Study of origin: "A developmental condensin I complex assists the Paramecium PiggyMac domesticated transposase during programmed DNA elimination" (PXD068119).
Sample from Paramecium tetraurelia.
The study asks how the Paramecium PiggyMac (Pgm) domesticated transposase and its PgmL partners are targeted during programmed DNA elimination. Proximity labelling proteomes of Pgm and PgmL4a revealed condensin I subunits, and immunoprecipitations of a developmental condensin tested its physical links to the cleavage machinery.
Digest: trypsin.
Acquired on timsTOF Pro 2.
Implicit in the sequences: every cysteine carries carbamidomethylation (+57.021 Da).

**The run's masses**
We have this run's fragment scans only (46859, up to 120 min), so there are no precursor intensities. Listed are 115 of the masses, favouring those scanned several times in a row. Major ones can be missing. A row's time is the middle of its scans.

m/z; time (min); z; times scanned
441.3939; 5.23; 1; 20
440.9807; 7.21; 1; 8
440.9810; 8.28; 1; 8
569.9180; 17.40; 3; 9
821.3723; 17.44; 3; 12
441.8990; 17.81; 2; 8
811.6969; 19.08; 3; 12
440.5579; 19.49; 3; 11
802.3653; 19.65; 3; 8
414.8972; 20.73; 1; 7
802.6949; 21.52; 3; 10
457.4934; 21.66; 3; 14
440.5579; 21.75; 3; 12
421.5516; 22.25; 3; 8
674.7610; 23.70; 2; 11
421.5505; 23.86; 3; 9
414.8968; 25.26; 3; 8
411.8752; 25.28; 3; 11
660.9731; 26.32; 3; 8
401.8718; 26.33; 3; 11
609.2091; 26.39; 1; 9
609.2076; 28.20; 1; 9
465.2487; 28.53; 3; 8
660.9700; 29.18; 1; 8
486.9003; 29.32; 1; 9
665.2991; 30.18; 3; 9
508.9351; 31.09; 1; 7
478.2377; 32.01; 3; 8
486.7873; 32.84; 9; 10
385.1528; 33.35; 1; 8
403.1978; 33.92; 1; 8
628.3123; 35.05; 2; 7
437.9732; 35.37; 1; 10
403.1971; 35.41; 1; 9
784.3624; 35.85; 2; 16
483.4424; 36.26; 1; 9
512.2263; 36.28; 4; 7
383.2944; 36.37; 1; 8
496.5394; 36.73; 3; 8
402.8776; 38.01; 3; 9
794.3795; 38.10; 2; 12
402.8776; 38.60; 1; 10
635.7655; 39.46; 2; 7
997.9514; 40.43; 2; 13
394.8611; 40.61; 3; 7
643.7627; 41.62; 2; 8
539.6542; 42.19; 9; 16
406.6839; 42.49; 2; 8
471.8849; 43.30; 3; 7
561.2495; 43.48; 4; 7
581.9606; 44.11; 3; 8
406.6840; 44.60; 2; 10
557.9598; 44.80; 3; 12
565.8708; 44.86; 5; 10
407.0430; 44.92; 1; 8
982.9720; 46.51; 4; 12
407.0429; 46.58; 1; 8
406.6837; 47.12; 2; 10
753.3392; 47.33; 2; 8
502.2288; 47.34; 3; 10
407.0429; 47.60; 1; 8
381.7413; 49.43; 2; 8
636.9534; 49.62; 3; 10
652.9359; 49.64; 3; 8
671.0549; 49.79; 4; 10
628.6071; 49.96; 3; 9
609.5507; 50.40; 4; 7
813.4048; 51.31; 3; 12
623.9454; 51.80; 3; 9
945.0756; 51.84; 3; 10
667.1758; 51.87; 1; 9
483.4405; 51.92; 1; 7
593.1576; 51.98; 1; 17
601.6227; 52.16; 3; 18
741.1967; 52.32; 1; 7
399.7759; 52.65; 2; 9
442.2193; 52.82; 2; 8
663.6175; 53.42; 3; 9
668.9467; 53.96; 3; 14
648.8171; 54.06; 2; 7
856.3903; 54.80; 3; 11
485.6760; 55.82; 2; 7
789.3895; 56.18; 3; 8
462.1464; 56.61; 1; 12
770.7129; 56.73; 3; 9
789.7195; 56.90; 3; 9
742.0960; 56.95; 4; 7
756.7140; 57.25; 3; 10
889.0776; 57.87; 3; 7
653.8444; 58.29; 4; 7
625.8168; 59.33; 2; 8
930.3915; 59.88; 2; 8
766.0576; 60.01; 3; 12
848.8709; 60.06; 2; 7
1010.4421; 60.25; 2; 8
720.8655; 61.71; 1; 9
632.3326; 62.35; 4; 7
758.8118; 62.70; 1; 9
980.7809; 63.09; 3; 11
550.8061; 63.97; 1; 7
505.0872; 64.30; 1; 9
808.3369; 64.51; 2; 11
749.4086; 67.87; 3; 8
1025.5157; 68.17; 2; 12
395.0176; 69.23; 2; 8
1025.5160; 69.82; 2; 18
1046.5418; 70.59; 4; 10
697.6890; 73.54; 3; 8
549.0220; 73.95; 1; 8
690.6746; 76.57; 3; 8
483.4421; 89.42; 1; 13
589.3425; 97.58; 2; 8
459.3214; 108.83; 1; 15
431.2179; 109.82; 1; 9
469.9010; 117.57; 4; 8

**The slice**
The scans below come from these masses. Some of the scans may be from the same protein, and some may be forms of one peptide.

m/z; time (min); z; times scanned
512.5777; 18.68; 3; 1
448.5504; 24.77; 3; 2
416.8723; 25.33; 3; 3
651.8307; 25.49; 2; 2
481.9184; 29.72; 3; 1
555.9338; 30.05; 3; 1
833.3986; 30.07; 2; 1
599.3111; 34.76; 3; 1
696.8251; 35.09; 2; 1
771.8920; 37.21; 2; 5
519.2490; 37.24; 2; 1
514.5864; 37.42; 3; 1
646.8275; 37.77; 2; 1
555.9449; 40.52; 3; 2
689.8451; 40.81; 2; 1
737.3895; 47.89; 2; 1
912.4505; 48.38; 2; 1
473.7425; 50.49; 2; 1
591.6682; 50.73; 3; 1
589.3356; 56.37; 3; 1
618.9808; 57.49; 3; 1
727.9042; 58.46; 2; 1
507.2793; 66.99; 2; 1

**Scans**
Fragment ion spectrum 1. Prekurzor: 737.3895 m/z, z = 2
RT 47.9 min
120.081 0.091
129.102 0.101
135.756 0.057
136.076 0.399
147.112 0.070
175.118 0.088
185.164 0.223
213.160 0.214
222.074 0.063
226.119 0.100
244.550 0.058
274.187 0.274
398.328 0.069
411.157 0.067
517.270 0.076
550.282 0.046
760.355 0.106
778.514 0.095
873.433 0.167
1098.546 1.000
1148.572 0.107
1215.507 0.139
Interpreted peaks:
mz,ion
136.076,immonium Y
175.118,y1
185.164,a2
213.160,b2
226.119,internal PQ
274.187,y2
517.270,y4
760.355,y6
873.433,y7
1098.546,y9
Candidate: VLYPQLQDQDVR (confidence 99%)
From: non-specific serine/threonine protein kinase (GSPATT00038851001, A0CQX8)

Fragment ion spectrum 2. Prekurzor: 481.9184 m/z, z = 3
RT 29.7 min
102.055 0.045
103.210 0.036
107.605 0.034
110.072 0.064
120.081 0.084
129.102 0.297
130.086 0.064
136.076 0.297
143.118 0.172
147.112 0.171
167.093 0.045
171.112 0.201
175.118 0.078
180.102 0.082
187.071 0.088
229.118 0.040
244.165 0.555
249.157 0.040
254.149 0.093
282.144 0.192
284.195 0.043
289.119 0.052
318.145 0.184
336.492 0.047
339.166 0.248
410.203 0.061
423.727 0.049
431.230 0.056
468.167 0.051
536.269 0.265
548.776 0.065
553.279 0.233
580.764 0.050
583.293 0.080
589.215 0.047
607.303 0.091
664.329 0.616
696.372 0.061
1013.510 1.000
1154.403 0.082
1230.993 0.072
Interpreted peaks:
mz,ion
110.072,immonium H
129.102,y1-H2O
130.086,y1-NH3
136.076,immonium Y
143.118,a2
147.112,y1
171.112,b2
284.195,b3
318.145,internal GIM(+15.99)
431.230,b4
583.293,y5
696.372,y6
1013.510,y9
Candidate: IGIM(+15.99)PGYIHQNGK (confidence 99%)
From: Succinate--CoA ligase [ADP-forming] subunit alpha, mitochondrial (GSPATT00001403001, A0CWN3)

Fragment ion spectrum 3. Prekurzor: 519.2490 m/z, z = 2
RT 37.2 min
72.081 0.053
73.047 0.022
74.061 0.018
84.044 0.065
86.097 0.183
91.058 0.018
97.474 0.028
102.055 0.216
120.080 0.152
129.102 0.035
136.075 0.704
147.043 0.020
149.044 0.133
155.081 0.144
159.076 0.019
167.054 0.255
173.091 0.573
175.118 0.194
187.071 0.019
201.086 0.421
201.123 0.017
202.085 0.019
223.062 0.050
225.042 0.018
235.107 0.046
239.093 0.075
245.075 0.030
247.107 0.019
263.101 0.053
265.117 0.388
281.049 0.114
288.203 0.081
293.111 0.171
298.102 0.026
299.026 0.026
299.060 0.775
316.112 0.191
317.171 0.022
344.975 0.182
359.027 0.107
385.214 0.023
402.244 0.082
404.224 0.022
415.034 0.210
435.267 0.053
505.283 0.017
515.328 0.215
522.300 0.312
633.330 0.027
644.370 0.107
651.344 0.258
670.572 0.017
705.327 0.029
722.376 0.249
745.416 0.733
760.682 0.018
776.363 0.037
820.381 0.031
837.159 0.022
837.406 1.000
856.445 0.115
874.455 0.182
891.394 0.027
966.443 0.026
Interpreted peaks:
mz,ion
84.044,immonium E-H2O
86.097,immonium L/I
102.055,immonium E
120.080,immonium F
159.076,internal DA-CO
173.091,a2
175.118,y1
187.071,internal DA
201.086,b2
235.107,internal SF
245.075,internal ED
288.203,y2
298.102,b3-H2O
316.112,b3
317.171,y5-H2O^2
435.267,y3
522.300,y4
633.330,y5-H2O
651.344,y5
722.376,y6
820.381,y7-NH3
837.406,y7
966.443,y8
Candidate: AEDAESFIR (confidence 99%)
From: Trichocyst matrix protein (GSPATT00007520001, A0CH13)
Probable second peptide in the scan: YETELNLR/2 at m/z 519.27, with b2 293.111, y3 402.244, y4 515.328, y5 644.370, y6 745.416, y7 874.455

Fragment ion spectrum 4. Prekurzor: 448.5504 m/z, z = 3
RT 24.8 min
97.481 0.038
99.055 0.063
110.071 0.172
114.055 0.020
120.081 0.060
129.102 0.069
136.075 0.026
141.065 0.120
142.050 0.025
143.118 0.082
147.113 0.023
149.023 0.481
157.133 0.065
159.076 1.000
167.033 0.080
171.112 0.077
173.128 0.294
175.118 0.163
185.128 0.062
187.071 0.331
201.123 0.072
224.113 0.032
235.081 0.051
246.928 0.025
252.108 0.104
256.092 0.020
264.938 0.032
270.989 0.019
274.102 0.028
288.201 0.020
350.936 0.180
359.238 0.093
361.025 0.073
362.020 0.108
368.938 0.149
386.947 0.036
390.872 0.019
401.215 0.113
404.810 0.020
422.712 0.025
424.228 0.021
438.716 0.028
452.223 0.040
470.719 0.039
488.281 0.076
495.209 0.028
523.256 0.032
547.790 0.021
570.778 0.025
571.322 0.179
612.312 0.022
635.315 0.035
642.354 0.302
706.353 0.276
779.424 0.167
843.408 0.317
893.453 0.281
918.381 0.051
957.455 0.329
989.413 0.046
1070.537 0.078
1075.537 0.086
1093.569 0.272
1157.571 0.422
Interpreted peaks:
mz,ion
110.071,immonium H
157.133,internal AL-CO
159.076,a2
173.128,internal SI-CO
175.118,y1
185.128,internal AL
187.071,b2
201.123,internal SI
224.113,internal NH-CO
252.108,internal NH
256.092,b3-H2O
274.102,b3
288.201,y2
359.238,y3
452.223,internal SINH
470.719,y8-NH3^2
488.281,y4
570.778,y10-NH3^2
571.322,y5-CH4SO
635.315,y5
642.354,y6-CH4SO
706.353,y6
843.408,y7
893.453,y8-CH4SO
957.455,y8
1070.537,y9
1093.569,y10-CH4SO
1157.571,y10
Candidate: DASINHAM(+15.99)EALR (confidence 99%)
From: Chromosome undetermined scaffold_11, whole genome shotgun sequence (GSPATT00001149001, A0BIC4)

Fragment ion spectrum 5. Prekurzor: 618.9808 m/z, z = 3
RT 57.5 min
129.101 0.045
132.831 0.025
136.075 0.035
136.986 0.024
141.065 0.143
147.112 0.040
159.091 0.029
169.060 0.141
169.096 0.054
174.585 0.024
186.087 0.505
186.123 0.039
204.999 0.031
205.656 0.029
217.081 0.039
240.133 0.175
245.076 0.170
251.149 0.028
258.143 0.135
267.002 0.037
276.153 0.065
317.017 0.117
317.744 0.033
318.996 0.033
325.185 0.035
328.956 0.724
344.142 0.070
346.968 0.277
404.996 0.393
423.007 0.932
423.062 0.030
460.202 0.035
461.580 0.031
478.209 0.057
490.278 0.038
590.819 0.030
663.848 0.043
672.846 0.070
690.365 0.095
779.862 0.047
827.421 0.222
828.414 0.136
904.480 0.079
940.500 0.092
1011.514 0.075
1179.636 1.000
Interpreted peaks:
mz,ion
129.101,y1-H2O
147.112,y1
169.060,b2-NH3
186.087,b2
240.133,internal PAA
258.143,y2-H2O
276.153,y2
344.142,internal VDE
460.202,y4-H2O
478.209,y4
490.278,internal PAAIH
663.848,y12^2
690.365,y6
827.421,y7
940.500,y8
1179.636,y11
Candidate: ANVDEFPAAIHIVSDEK (confidence 99%)
From: Chromosome undetermined scaffold_11, whole genome shotgun sequence (GSPATT00001149001, A0BIC4)

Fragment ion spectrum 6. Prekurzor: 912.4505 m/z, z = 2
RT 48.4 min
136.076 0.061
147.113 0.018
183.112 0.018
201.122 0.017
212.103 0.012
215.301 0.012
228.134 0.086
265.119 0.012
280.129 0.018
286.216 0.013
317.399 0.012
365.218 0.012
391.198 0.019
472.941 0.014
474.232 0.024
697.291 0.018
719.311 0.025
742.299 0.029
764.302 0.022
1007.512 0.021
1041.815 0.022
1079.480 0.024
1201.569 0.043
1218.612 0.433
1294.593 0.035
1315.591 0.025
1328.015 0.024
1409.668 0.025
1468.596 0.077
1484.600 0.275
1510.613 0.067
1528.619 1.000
Interpreted peaks:
mz,ion
136.076,immonium Y
147.113,y1
201.122,y2-NH3
228.134,b2
365.218,y3
391.198,b3
474.232,b4-H2O
1007.512,y9
1218.612,y11
Candidate: LNYTNPNGNTEIQFAK (confidence 90%)
From: Replication protein A subunit (GSPATT00011502001, A0CYN4)

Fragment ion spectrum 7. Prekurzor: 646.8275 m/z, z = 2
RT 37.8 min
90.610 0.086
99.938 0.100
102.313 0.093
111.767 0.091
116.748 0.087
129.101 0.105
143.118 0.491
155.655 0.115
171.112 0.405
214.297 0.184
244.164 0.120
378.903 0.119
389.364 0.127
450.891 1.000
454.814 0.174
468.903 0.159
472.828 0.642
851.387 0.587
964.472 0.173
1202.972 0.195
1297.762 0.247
Interpreted peaks:
mz,ion
129.101,y1-H2O
143.118,a2
171.112,b2
244.164,y2
851.387,y7
964.472,y8
Candidate: GIASLSDYNQPK (confidence 90%)
From: Myb-like domain-containing protein (GSPATT00008403001, A0CMA7)

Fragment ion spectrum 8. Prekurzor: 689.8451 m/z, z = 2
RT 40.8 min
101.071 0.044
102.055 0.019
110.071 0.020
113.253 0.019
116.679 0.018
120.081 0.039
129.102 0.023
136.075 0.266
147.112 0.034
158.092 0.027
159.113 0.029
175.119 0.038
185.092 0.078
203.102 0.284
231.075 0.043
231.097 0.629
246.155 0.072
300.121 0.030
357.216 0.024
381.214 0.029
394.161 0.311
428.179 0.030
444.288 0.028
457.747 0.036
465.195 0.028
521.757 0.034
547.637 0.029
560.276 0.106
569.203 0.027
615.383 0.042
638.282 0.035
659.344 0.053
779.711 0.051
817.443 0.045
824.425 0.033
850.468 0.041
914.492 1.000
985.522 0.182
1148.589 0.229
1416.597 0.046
Interpreted peaks:
mz,ion
101.071,immonium Q
102.055,immonium E
129.102,y1-H2O
136.075,immonium Y
147.112,y1
185.092,internal PS
203.102,a2
231.097,b2
300.121,internal PSD
394.161,b3
428.179,internal PSDQ
457.747,y8^2
465.195,b4
615.383,y5
817.443,y7
914.492,y8
985.522,y9
1148.589,y10
Candidate: TEYAPSDQNLLK (confidence 99%)
From: Replication protein A subunit (GSPATT00011502001, A0CYN4)

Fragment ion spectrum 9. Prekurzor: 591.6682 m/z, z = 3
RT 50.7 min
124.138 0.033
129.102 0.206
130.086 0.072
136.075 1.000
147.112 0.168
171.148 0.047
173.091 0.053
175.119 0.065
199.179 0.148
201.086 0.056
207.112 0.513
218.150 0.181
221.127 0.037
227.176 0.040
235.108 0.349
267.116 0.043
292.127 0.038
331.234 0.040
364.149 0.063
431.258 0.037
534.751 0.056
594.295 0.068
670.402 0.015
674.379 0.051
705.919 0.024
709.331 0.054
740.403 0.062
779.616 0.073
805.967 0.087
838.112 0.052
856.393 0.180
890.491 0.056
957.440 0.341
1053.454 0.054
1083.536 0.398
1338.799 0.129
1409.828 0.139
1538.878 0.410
Interpreted peaks:
mz,ion
129.102,y1-H2O
130.086,y1-NH3
136.075,immonium Y
147.112,y1
173.091,internal AT
201.086,internal AE
207.112,a2
218.150,y2
235.108,b2
331.234,y3
364.149,b3
1338.799,y13
1409.828,y14
1538.878,y15
Candidate: YAEAATALRPEGIVLAK (confidence 90%)
From: Thioredoxin domain-containing protein (GSPATT00028555001, A0BG53)

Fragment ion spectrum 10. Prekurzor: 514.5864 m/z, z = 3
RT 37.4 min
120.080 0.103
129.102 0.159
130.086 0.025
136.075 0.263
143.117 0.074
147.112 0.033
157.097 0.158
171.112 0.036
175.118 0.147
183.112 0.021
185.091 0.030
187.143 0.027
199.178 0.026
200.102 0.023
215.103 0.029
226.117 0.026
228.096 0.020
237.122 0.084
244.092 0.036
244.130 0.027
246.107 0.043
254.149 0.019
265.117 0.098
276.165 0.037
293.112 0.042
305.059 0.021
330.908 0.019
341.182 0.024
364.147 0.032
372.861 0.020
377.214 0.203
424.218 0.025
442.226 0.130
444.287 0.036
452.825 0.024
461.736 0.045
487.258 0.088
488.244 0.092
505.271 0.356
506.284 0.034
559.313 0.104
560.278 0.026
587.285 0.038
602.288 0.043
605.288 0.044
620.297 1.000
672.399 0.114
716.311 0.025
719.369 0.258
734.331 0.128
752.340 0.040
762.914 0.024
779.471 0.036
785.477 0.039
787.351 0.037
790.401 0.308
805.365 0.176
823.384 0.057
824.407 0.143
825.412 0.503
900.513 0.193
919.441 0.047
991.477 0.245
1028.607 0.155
Interpreted peaks:
mz,ion
136.075,immonium Y
143.117,internal AV-CO
171.112,internal AV
175.118,y1
215.103,internal VD
228.096,b3-H2O
237.122,internal TY-CO
244.092,internal DQ
244.130,y4-H2O^2
246.107,b3
265.117,internal TY
276.165,y2
293.112,internal YE
341.182,b4-H2O
364.147,internal YEA
377.214,y3
442.226,b5-H2O
487.258,y4-H2O
488.244,y4-NH3
505.271,y4
602.288,y5-H2O
605.288,b6-H2O
620.297,y5
719.369,y6
734.331,b7-H2O
752.340,b7
790.401,y7
805.365,b8-H2O
823.384,b8
919.441,y8
Candidate: SGTLTYEAVDQTTR (confidence 99%)
From: Succinate--CoA ligase [ADP-forming] subunit alpha, mitochondrial (GSPATT00001403001, A0CWN3)

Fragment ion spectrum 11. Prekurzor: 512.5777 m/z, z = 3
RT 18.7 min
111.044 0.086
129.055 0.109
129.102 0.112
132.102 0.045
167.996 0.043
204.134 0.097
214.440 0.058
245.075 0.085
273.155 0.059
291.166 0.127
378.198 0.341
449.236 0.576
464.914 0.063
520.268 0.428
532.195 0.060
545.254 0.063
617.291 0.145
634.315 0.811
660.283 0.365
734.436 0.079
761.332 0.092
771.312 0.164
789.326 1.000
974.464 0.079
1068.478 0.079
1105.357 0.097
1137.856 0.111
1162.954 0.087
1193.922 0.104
Interpreted peaks:
mz,ion
129.102,y1-H2O
204.134,y2
245.075,internal ED
273.155,y3-H2O
291.166,y3
378.198,y4
449.236,y5
520.268,y6
545.254,b5
617.291,y7-NH3
634.315,y7
660.283,b6
761.332,a7
771.312,b7-H2O
789.326,b7
Candidate: KEDATDELNAASSGK (confidence 99%)
From: Trichocyst matrix protein (GSPATT00007520001, A0CH13)

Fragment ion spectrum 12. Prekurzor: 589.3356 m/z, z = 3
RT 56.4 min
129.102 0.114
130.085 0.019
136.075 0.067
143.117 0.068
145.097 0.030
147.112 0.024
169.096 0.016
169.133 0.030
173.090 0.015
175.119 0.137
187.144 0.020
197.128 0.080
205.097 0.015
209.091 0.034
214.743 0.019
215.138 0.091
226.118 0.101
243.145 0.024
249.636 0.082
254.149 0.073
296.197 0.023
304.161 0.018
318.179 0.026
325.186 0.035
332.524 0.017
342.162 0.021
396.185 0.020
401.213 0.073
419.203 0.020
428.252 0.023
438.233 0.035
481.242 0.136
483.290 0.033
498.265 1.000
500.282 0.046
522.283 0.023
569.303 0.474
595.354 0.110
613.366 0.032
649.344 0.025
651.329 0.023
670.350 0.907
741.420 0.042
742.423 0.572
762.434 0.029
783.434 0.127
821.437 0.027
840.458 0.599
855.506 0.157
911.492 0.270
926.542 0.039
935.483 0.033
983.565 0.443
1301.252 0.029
Interpreted peaks:
mz,ion
145.097,internal TA-CO
169.096,internal AP
169.133,internal PV-CO
173.090,internal TA
175.119,y1
187.144,internal IT-CO
197.128,internal PV
205.097,internal GF
215.138,internal IT
226.118,b2-NH3
243.145,b2
249.636,y4^2
296.197,internal PVV
304.161,y2
318.179,internal GFI
401.213,y3
428.252,b8^2
481.242,y4-NH3
498.265,y4
500.282,internal PVVGF
569.303,y5
595.354,b6
613.366,internal PVVGFI
670.350,y6
742.423,b7
762.434,y15^2
783.434,y7
840.458,y8
855.506,b8
911.492,y9
926.542,b9
983.565,b10
Candidate: NKPVVGFIAGITAPPER (confidence 98%)
From: Succinate--CoA ligase [ADP-forming] subunit alpha, mitochondrial (GSPATT00001403001, A0CWN3)

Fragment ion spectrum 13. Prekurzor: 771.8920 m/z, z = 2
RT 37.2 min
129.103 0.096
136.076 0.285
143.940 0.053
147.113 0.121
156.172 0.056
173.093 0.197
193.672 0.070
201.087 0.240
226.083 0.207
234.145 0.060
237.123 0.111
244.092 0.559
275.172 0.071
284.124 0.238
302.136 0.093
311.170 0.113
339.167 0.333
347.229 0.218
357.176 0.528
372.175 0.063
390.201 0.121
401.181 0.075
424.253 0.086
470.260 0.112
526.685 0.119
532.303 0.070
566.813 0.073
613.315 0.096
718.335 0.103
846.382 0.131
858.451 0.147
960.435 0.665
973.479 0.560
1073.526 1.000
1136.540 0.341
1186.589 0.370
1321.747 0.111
Interpreted peaks:
mz,ion
129.103,y1-H2O
147.113,y1
173.093,internal EA-CO
201.087,internal EA
226.083,b2-H2O
244.092,b2
275.172,y2
339.167,b3-H2O
357.176,b3
390.201,y3
470.260,b4
718.335,y6
846.382,y7
960.435,y8
1073.526,y9
1136.540,b10-NH3
1186.589,y10
Candidate: ENLILNQQEADQK (confidence 99%)
From: Trichocyst matrix protein (GSPATT00007520001, A0CH13)

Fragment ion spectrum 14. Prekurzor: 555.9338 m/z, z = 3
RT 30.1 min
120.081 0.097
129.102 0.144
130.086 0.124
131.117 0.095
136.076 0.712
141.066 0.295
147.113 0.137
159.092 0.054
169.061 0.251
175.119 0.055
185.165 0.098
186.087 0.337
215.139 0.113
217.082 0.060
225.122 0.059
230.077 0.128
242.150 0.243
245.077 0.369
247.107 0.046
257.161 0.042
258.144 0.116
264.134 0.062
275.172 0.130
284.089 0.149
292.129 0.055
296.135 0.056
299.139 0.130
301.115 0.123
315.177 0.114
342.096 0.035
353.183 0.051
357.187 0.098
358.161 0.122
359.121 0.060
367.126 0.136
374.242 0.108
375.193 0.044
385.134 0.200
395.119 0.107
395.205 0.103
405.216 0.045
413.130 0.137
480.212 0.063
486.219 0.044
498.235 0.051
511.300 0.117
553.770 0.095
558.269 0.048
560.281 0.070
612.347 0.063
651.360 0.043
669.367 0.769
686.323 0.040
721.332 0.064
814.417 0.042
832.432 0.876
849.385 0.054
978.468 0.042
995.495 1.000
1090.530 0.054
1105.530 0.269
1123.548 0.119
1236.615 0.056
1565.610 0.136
Interpreted peaks:
mz,ion
129.102,y1-H2O
130.086,y1-NH3
136.076,immonium Y
147.113,y1
169.061,b2-NH3
186.087,b2
217.082,internal DE-CO
230.077,internal ND
242.150,internal LQ
245.077,internal DE
257.161,y2-H2O
258.144,y2-NH3
264.134,internal QY-CO
275.172,y2
284.089,b3-NH3
292.129,internal QY
296.135,internal GTH
301.115,b3
358.161,internal DEL
359.121,internal NDE
374.242,y3
395.205,internal GTHV
405.216,internal LQY
413.130,b4-NH3
486.219,internal DELQ
511.300,y4
553.770,y9-NH3^2
612.347,y5
651.360,y6-H2O
669.367,y6
814.417,y7-H2O
832.432,y7
978.468,y8-NH3
995.495,y8
1123.548,y9
Candidate: ANDELQYYGTHVQK (confidence 99%)
From: Chromosome undetermined scaffold_11, whole genome shotgun sequence (GSPATT00001149001, A0BIC4)

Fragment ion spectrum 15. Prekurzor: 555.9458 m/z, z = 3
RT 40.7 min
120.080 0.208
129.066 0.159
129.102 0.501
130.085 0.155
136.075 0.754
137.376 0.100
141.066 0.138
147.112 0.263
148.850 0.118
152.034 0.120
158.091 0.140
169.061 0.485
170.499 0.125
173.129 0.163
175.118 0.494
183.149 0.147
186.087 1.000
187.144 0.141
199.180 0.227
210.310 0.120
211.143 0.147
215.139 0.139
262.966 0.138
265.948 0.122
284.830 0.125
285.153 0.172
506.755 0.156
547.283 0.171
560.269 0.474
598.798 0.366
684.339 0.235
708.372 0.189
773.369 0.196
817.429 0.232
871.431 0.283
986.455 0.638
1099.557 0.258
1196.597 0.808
Interpreted peaks:
mz,ion
120.080,immonium F
136.075,immonium Y
158.091,a2
169.061,b2-NH3
175.118,y1
183.149,internal PL-CO
186.087,b2
211.143,internal PL
285.153,b3
598.798,y9^2
708.372,y5
871.431,y6
986.455,y7
1099.557,y8
1196.597,y9
Candidate: GQVGQPLDYEEFKR (confidence 99%)
From: Replication protein A subunit (GSPATT00011502001, A0CYN4)

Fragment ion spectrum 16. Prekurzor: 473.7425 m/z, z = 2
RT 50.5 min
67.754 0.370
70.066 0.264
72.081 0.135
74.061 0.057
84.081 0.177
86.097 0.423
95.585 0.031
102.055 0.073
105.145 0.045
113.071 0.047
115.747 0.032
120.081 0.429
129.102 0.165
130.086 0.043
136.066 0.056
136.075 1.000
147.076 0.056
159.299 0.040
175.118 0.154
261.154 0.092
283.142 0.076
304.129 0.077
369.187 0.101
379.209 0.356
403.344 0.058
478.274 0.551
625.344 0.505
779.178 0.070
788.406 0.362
Interpreted peaks:
mz,ion
72.081,immonium V
74.061,immonium T
120.081,immonium F
136.075,immonium Y
175.118,y1
304.129,b3-H2O
379.209,y3
478.274,y4
625.344,y5
788.406,y6
Candidate: GTYFVGFR (confidence 99%)
From: Thioredoxin domain-containing protein (GSPATT00028555001, A0BG53)

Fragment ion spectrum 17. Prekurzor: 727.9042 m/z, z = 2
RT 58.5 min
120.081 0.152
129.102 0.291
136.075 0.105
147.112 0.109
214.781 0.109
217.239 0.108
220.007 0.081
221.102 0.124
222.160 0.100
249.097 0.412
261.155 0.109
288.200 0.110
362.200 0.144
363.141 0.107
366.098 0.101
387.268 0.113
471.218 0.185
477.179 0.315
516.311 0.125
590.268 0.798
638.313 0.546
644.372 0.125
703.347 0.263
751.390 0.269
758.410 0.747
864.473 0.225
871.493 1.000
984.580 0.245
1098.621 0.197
Interpreted peaks:
mz,ion
288.200,y2
387.268,y3
471.218,b4
516.311,y4
644.372,y5
758.410,y6
871.493,y7
984.580,y8
1098.621,y9
Candidate: LDQNLLNQEVLR (confidence 99%)
From: Myb-like domain-containing protein (GSPATT00008403001, A0CMA7)

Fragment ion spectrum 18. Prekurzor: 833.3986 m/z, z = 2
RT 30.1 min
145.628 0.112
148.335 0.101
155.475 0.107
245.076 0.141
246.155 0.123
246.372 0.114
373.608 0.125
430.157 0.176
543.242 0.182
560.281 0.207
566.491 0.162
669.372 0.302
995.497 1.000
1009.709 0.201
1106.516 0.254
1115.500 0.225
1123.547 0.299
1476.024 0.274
Same neutral mass as scan 14, in a different charge state and at about the same time. Shared peaks include that scan's y6, y8 and y9.
Interpreted peaks:
mz,ion
245.076,internal DE
430.157,b4
543.242,b5
669.372,y6
995.497,y8
1106.516,y9-NH3
1123.547,y9
Candidate: ANDELQYYGTHVQK (confidence 90%)
From: Chromosome undetermined scaffold_11, whole genome shotgun sequence (GSPATT00001149001, A0BIC4)

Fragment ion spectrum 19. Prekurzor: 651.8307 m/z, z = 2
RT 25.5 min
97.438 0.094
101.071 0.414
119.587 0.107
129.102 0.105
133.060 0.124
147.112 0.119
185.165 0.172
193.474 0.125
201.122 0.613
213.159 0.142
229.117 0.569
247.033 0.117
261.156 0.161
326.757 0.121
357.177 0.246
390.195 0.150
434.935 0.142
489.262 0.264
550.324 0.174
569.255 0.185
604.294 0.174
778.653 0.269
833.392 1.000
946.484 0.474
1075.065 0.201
Interpreted peaks:
mz,ion
101.071,immonium Q
129.102,y1-H2O
147.112,y1
201.122,a2
229.117,b2
261.156,y2
357.177,b3
390.195,y3
489.262,y4
604.294,y5
833.392,y7
946.484,y8
Candidate: VEQLTQDVENK (confidence 99%)
From: Trichocyst matrix protein (GSPATT00007520001, A0CH13)

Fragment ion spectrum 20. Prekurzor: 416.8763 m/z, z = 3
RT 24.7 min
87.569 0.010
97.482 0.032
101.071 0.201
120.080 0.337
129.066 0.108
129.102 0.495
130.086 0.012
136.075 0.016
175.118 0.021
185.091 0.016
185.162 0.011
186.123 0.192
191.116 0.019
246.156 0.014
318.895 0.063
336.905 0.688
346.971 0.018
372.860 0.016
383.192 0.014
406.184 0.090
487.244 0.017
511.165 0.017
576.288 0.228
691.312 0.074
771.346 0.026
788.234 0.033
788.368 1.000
Interpreted peaks:
mz,ion
101.071,a2
120.080,immonium F
129.066,b2
175.118,y1
186.123,internal GK
246.156,y2
383.192,internal PN(+0.98)GL
406.184,y3
487.244,y9^2
576.288,y5
691.312,y6
771.346,y7-NH3
788.368,y7
Candidate: GAFGKPN(+0.98)GLCAR (confidence 99%)
From: Chromosome undetermined scaffold_11, whole genome shotgun sequence (GSPATT00001149001, A0BIC4)

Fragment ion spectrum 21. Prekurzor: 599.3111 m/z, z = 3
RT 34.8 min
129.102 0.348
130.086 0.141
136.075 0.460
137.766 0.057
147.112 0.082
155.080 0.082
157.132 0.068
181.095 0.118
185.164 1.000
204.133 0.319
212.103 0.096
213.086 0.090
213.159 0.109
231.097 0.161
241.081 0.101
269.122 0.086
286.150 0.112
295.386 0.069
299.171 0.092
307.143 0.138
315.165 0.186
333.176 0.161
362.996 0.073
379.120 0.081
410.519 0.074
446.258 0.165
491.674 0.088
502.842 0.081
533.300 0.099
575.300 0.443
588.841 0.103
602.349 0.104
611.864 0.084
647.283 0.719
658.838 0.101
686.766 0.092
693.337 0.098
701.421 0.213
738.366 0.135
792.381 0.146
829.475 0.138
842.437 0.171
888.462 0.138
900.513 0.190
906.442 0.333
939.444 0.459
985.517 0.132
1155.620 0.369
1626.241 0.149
Interpreted peaks:
mz,ion
129.102,y1-H2O
130.086,y1-NH3
147.112,y1
185.164,a2
213.159,b2
269.122,internal GPN
307.143,y2
647.283,y5
738.366,b7
792.381,y14^2
888.462,y7
1155.620,y10
Candidate: VIGPNCPGIIKPNECK (confidence 90%)
From: Succinate--CoA ligase [ADP-forming] subunit alpha, mitochondrial (GSPATT00001403001, A0CWN3)

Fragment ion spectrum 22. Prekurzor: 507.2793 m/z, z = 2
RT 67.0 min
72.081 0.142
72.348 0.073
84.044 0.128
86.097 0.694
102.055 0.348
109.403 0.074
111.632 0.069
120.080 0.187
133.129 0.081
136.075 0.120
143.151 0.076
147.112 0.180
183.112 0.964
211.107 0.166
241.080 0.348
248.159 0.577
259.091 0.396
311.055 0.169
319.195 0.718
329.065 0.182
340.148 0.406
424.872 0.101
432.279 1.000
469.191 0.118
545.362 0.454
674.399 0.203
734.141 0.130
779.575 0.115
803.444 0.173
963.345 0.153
Interpreted peaks:
mz,ion
72.081,immonium V
84.044,a1
86.097,immonium L/I
102.055,immonium E
147.112,y1
183.112,a2
211.107,b2
241.080,internal EE-H2O
248.159,y2
259.091,internal EE
319.195,y3
340.148,b3
432.279,y4
469.191,b4
545.362,y5
674.399,y6
803.444,y7
Candidate: (-17.03)-QVEEILATK (confidence 99%)
From: Trichocyst matrix protein (GSPATT00007520001, A0CH13)

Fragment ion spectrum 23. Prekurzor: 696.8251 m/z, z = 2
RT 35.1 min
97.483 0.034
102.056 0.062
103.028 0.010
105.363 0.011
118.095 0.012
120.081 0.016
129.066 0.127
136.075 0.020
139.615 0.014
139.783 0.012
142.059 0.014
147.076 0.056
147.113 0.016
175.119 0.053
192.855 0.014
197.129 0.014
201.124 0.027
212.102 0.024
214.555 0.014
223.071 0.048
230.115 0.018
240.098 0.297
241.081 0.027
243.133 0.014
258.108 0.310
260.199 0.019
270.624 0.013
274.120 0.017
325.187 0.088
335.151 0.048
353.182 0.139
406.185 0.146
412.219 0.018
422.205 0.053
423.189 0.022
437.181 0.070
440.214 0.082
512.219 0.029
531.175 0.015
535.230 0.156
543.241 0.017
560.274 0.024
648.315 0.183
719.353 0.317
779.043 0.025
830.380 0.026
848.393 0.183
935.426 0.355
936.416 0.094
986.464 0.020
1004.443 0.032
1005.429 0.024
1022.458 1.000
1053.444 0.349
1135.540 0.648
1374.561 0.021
Interpreted peaks:
mz,ion
102.056,a1
175.119,y1
201.124,internal IS
230.115,a2
240.098,b2-H2O
241.081,b2-NH3
243.133,internal LE
258.108,b2
335.151,y2
353.182,b3-H2O
406.185,y3
440.214,b4-H2O
535.230,y4
648.315,y5
719.353,y6
830.380,y7-H2O
848.393,y7
935.426,y8
1004.443,y9-H2O
1005.429,y9-NH3
1022.458,y9
1135.540,y10
Candidate: EQISSEALEACR (confidence 99%)
From: Chromosome undetermined scaffold_11, whole genome shotgun sequence (GSPATT00001149001, A0BIC4)

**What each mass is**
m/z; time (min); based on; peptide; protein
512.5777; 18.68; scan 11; KEDATDELNAASSGK; Trichocyst matrix protein (A0CH13)
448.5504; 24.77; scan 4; DASINHAM(+15.99)EALR; Chromosome undetermined scaffold_11, whole genome shotgun sequence (A0BIC4)
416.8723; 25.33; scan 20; GAFGKPN(+0.98)GLCAR; Chromosome undetermined scaffold_11, whole genome shotgun sequence (A0BIC4)
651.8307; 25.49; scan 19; VEQLTQDVENK; Trichocyst matrix protein (A0CH13)
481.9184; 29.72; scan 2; IGIM(+15.99)PGYIHQNGK; Succinate--CoA ligase [ADP-forming] subunit alpha, mitochondrial (A0CWN3)
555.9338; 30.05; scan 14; ANDELQYYGTHVQK; Chromosome undetermined scaffold_11, whole genome shotgun sequence (A0BIC4)
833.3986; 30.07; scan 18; ANDELQYYGTHVQK; Chromosome undetermined scaffold_11, whole genome shotgun sequence (A0BIC4)
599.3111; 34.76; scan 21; VIGPNCPGIIKPNECK; Succinate--CoA ligase [ADP-forming] subunit alpha, mitochondrial (A0CWN3)
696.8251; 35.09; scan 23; EQISSEALEACR; Chromosome undetermined scaffold_11, whole genome shotgun sequence (A0BIC4)
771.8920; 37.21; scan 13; ENLILNQQEADQK; Trichocyst matrix protein (A0CH13)
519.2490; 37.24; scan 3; AEDAESFIR; Trichocyst matrix protein (A0CH13)
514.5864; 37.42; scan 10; SGTLTYEAVDQTTR; Succinate--CoA ligase [ADP-forming] subunit alpha, mitochondrial (A0CWN3)
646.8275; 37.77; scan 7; GIASLSDYNQPK; Myb-like domain-containing protein (A0CMA7)
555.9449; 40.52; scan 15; GQVGQPLDYEEFKR; Replication protein A subunit (A0CYN4)
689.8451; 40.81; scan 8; TEYAPSDQNLLK; Replication protein A subunit (A0CYN4)
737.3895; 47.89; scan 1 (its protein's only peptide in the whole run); VLYPQLQDQDVR; non-specific serine/threonine protein kinase (A0CQX8) (rests on one peptide)
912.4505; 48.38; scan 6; LNYTNPNGNTEIQFAK; Replication protein A subunit (A0CYN4)
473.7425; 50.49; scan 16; GTYFVGFR; Thioredoxin domain-containing protein (A0BG53)
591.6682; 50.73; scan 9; YAEAATALRPEGIVLAK; Thioredoxin domain-containing protein (A0BG53)
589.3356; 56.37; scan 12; NKPVVGFIAGITAPPER; Succinate--CoA ligase [ADP-forming] subunit alpha, mitochondrial (A0CWN3)
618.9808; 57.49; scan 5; ANVDEFPAAIHIVSDEK; Chromosome undetermined scaffold_11, whole genome shotgun sequence (A0BIC4)
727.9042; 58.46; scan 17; LDQNLLNQEVLR; Myb-like domain-containing protein (A0CMA7)
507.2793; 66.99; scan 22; (-17.03)-QVEEILATK; Trichocyst matrix protein (A0CH13)

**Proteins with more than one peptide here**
- Scans 2, 10, 12 and 21: 4 peptides of Succinate--CoA ligase [ADP-forming] subunit alpha, mitochondrial (GSPATT00001403001, A0CWN3). These scans cover residues 160-188, 195-208 and 270-286 of its 337 residues.
- Scans 3, 11, 13, 19 and 22: 5 peptides of Trichocyst matrix protein (GSPATT00007520001, A0CH13). These scans cover residues 71-83, 123-133, 152-160, 290-304 and 334-342 of its 356 residues.
- Scans 4, 5, 14, 18, 20 and 23: 5 peptides of Chromosome undetermined scaffold_11, whole genome shotgun sequence (GSPATT00001149001, A0BIC4). These scans cover residues 41-69, 117-128, 142-153 and 186-199 of its 217 residues.
- Scans 6, 8 and 15: 3 peptides of Replication protein A subunit (GSPATT00011502001, A0CYN4). These scans cover residues 105-134 and 194-205 of its 632 residues.
- Scans 7 and 17: 2 peptides of Myb-like domain-containing protein (GSPATT00008403001, A0CMA7). These scans cover residues 121-132 and 183-194 of its 442 residues.
- Scans 9 and 16: 2 peptides of Thioredoxin domain-containing protein (GSPATT00028555001, A0BG53). These scans cover residues 61-77 and 195-202 of its 457 residues.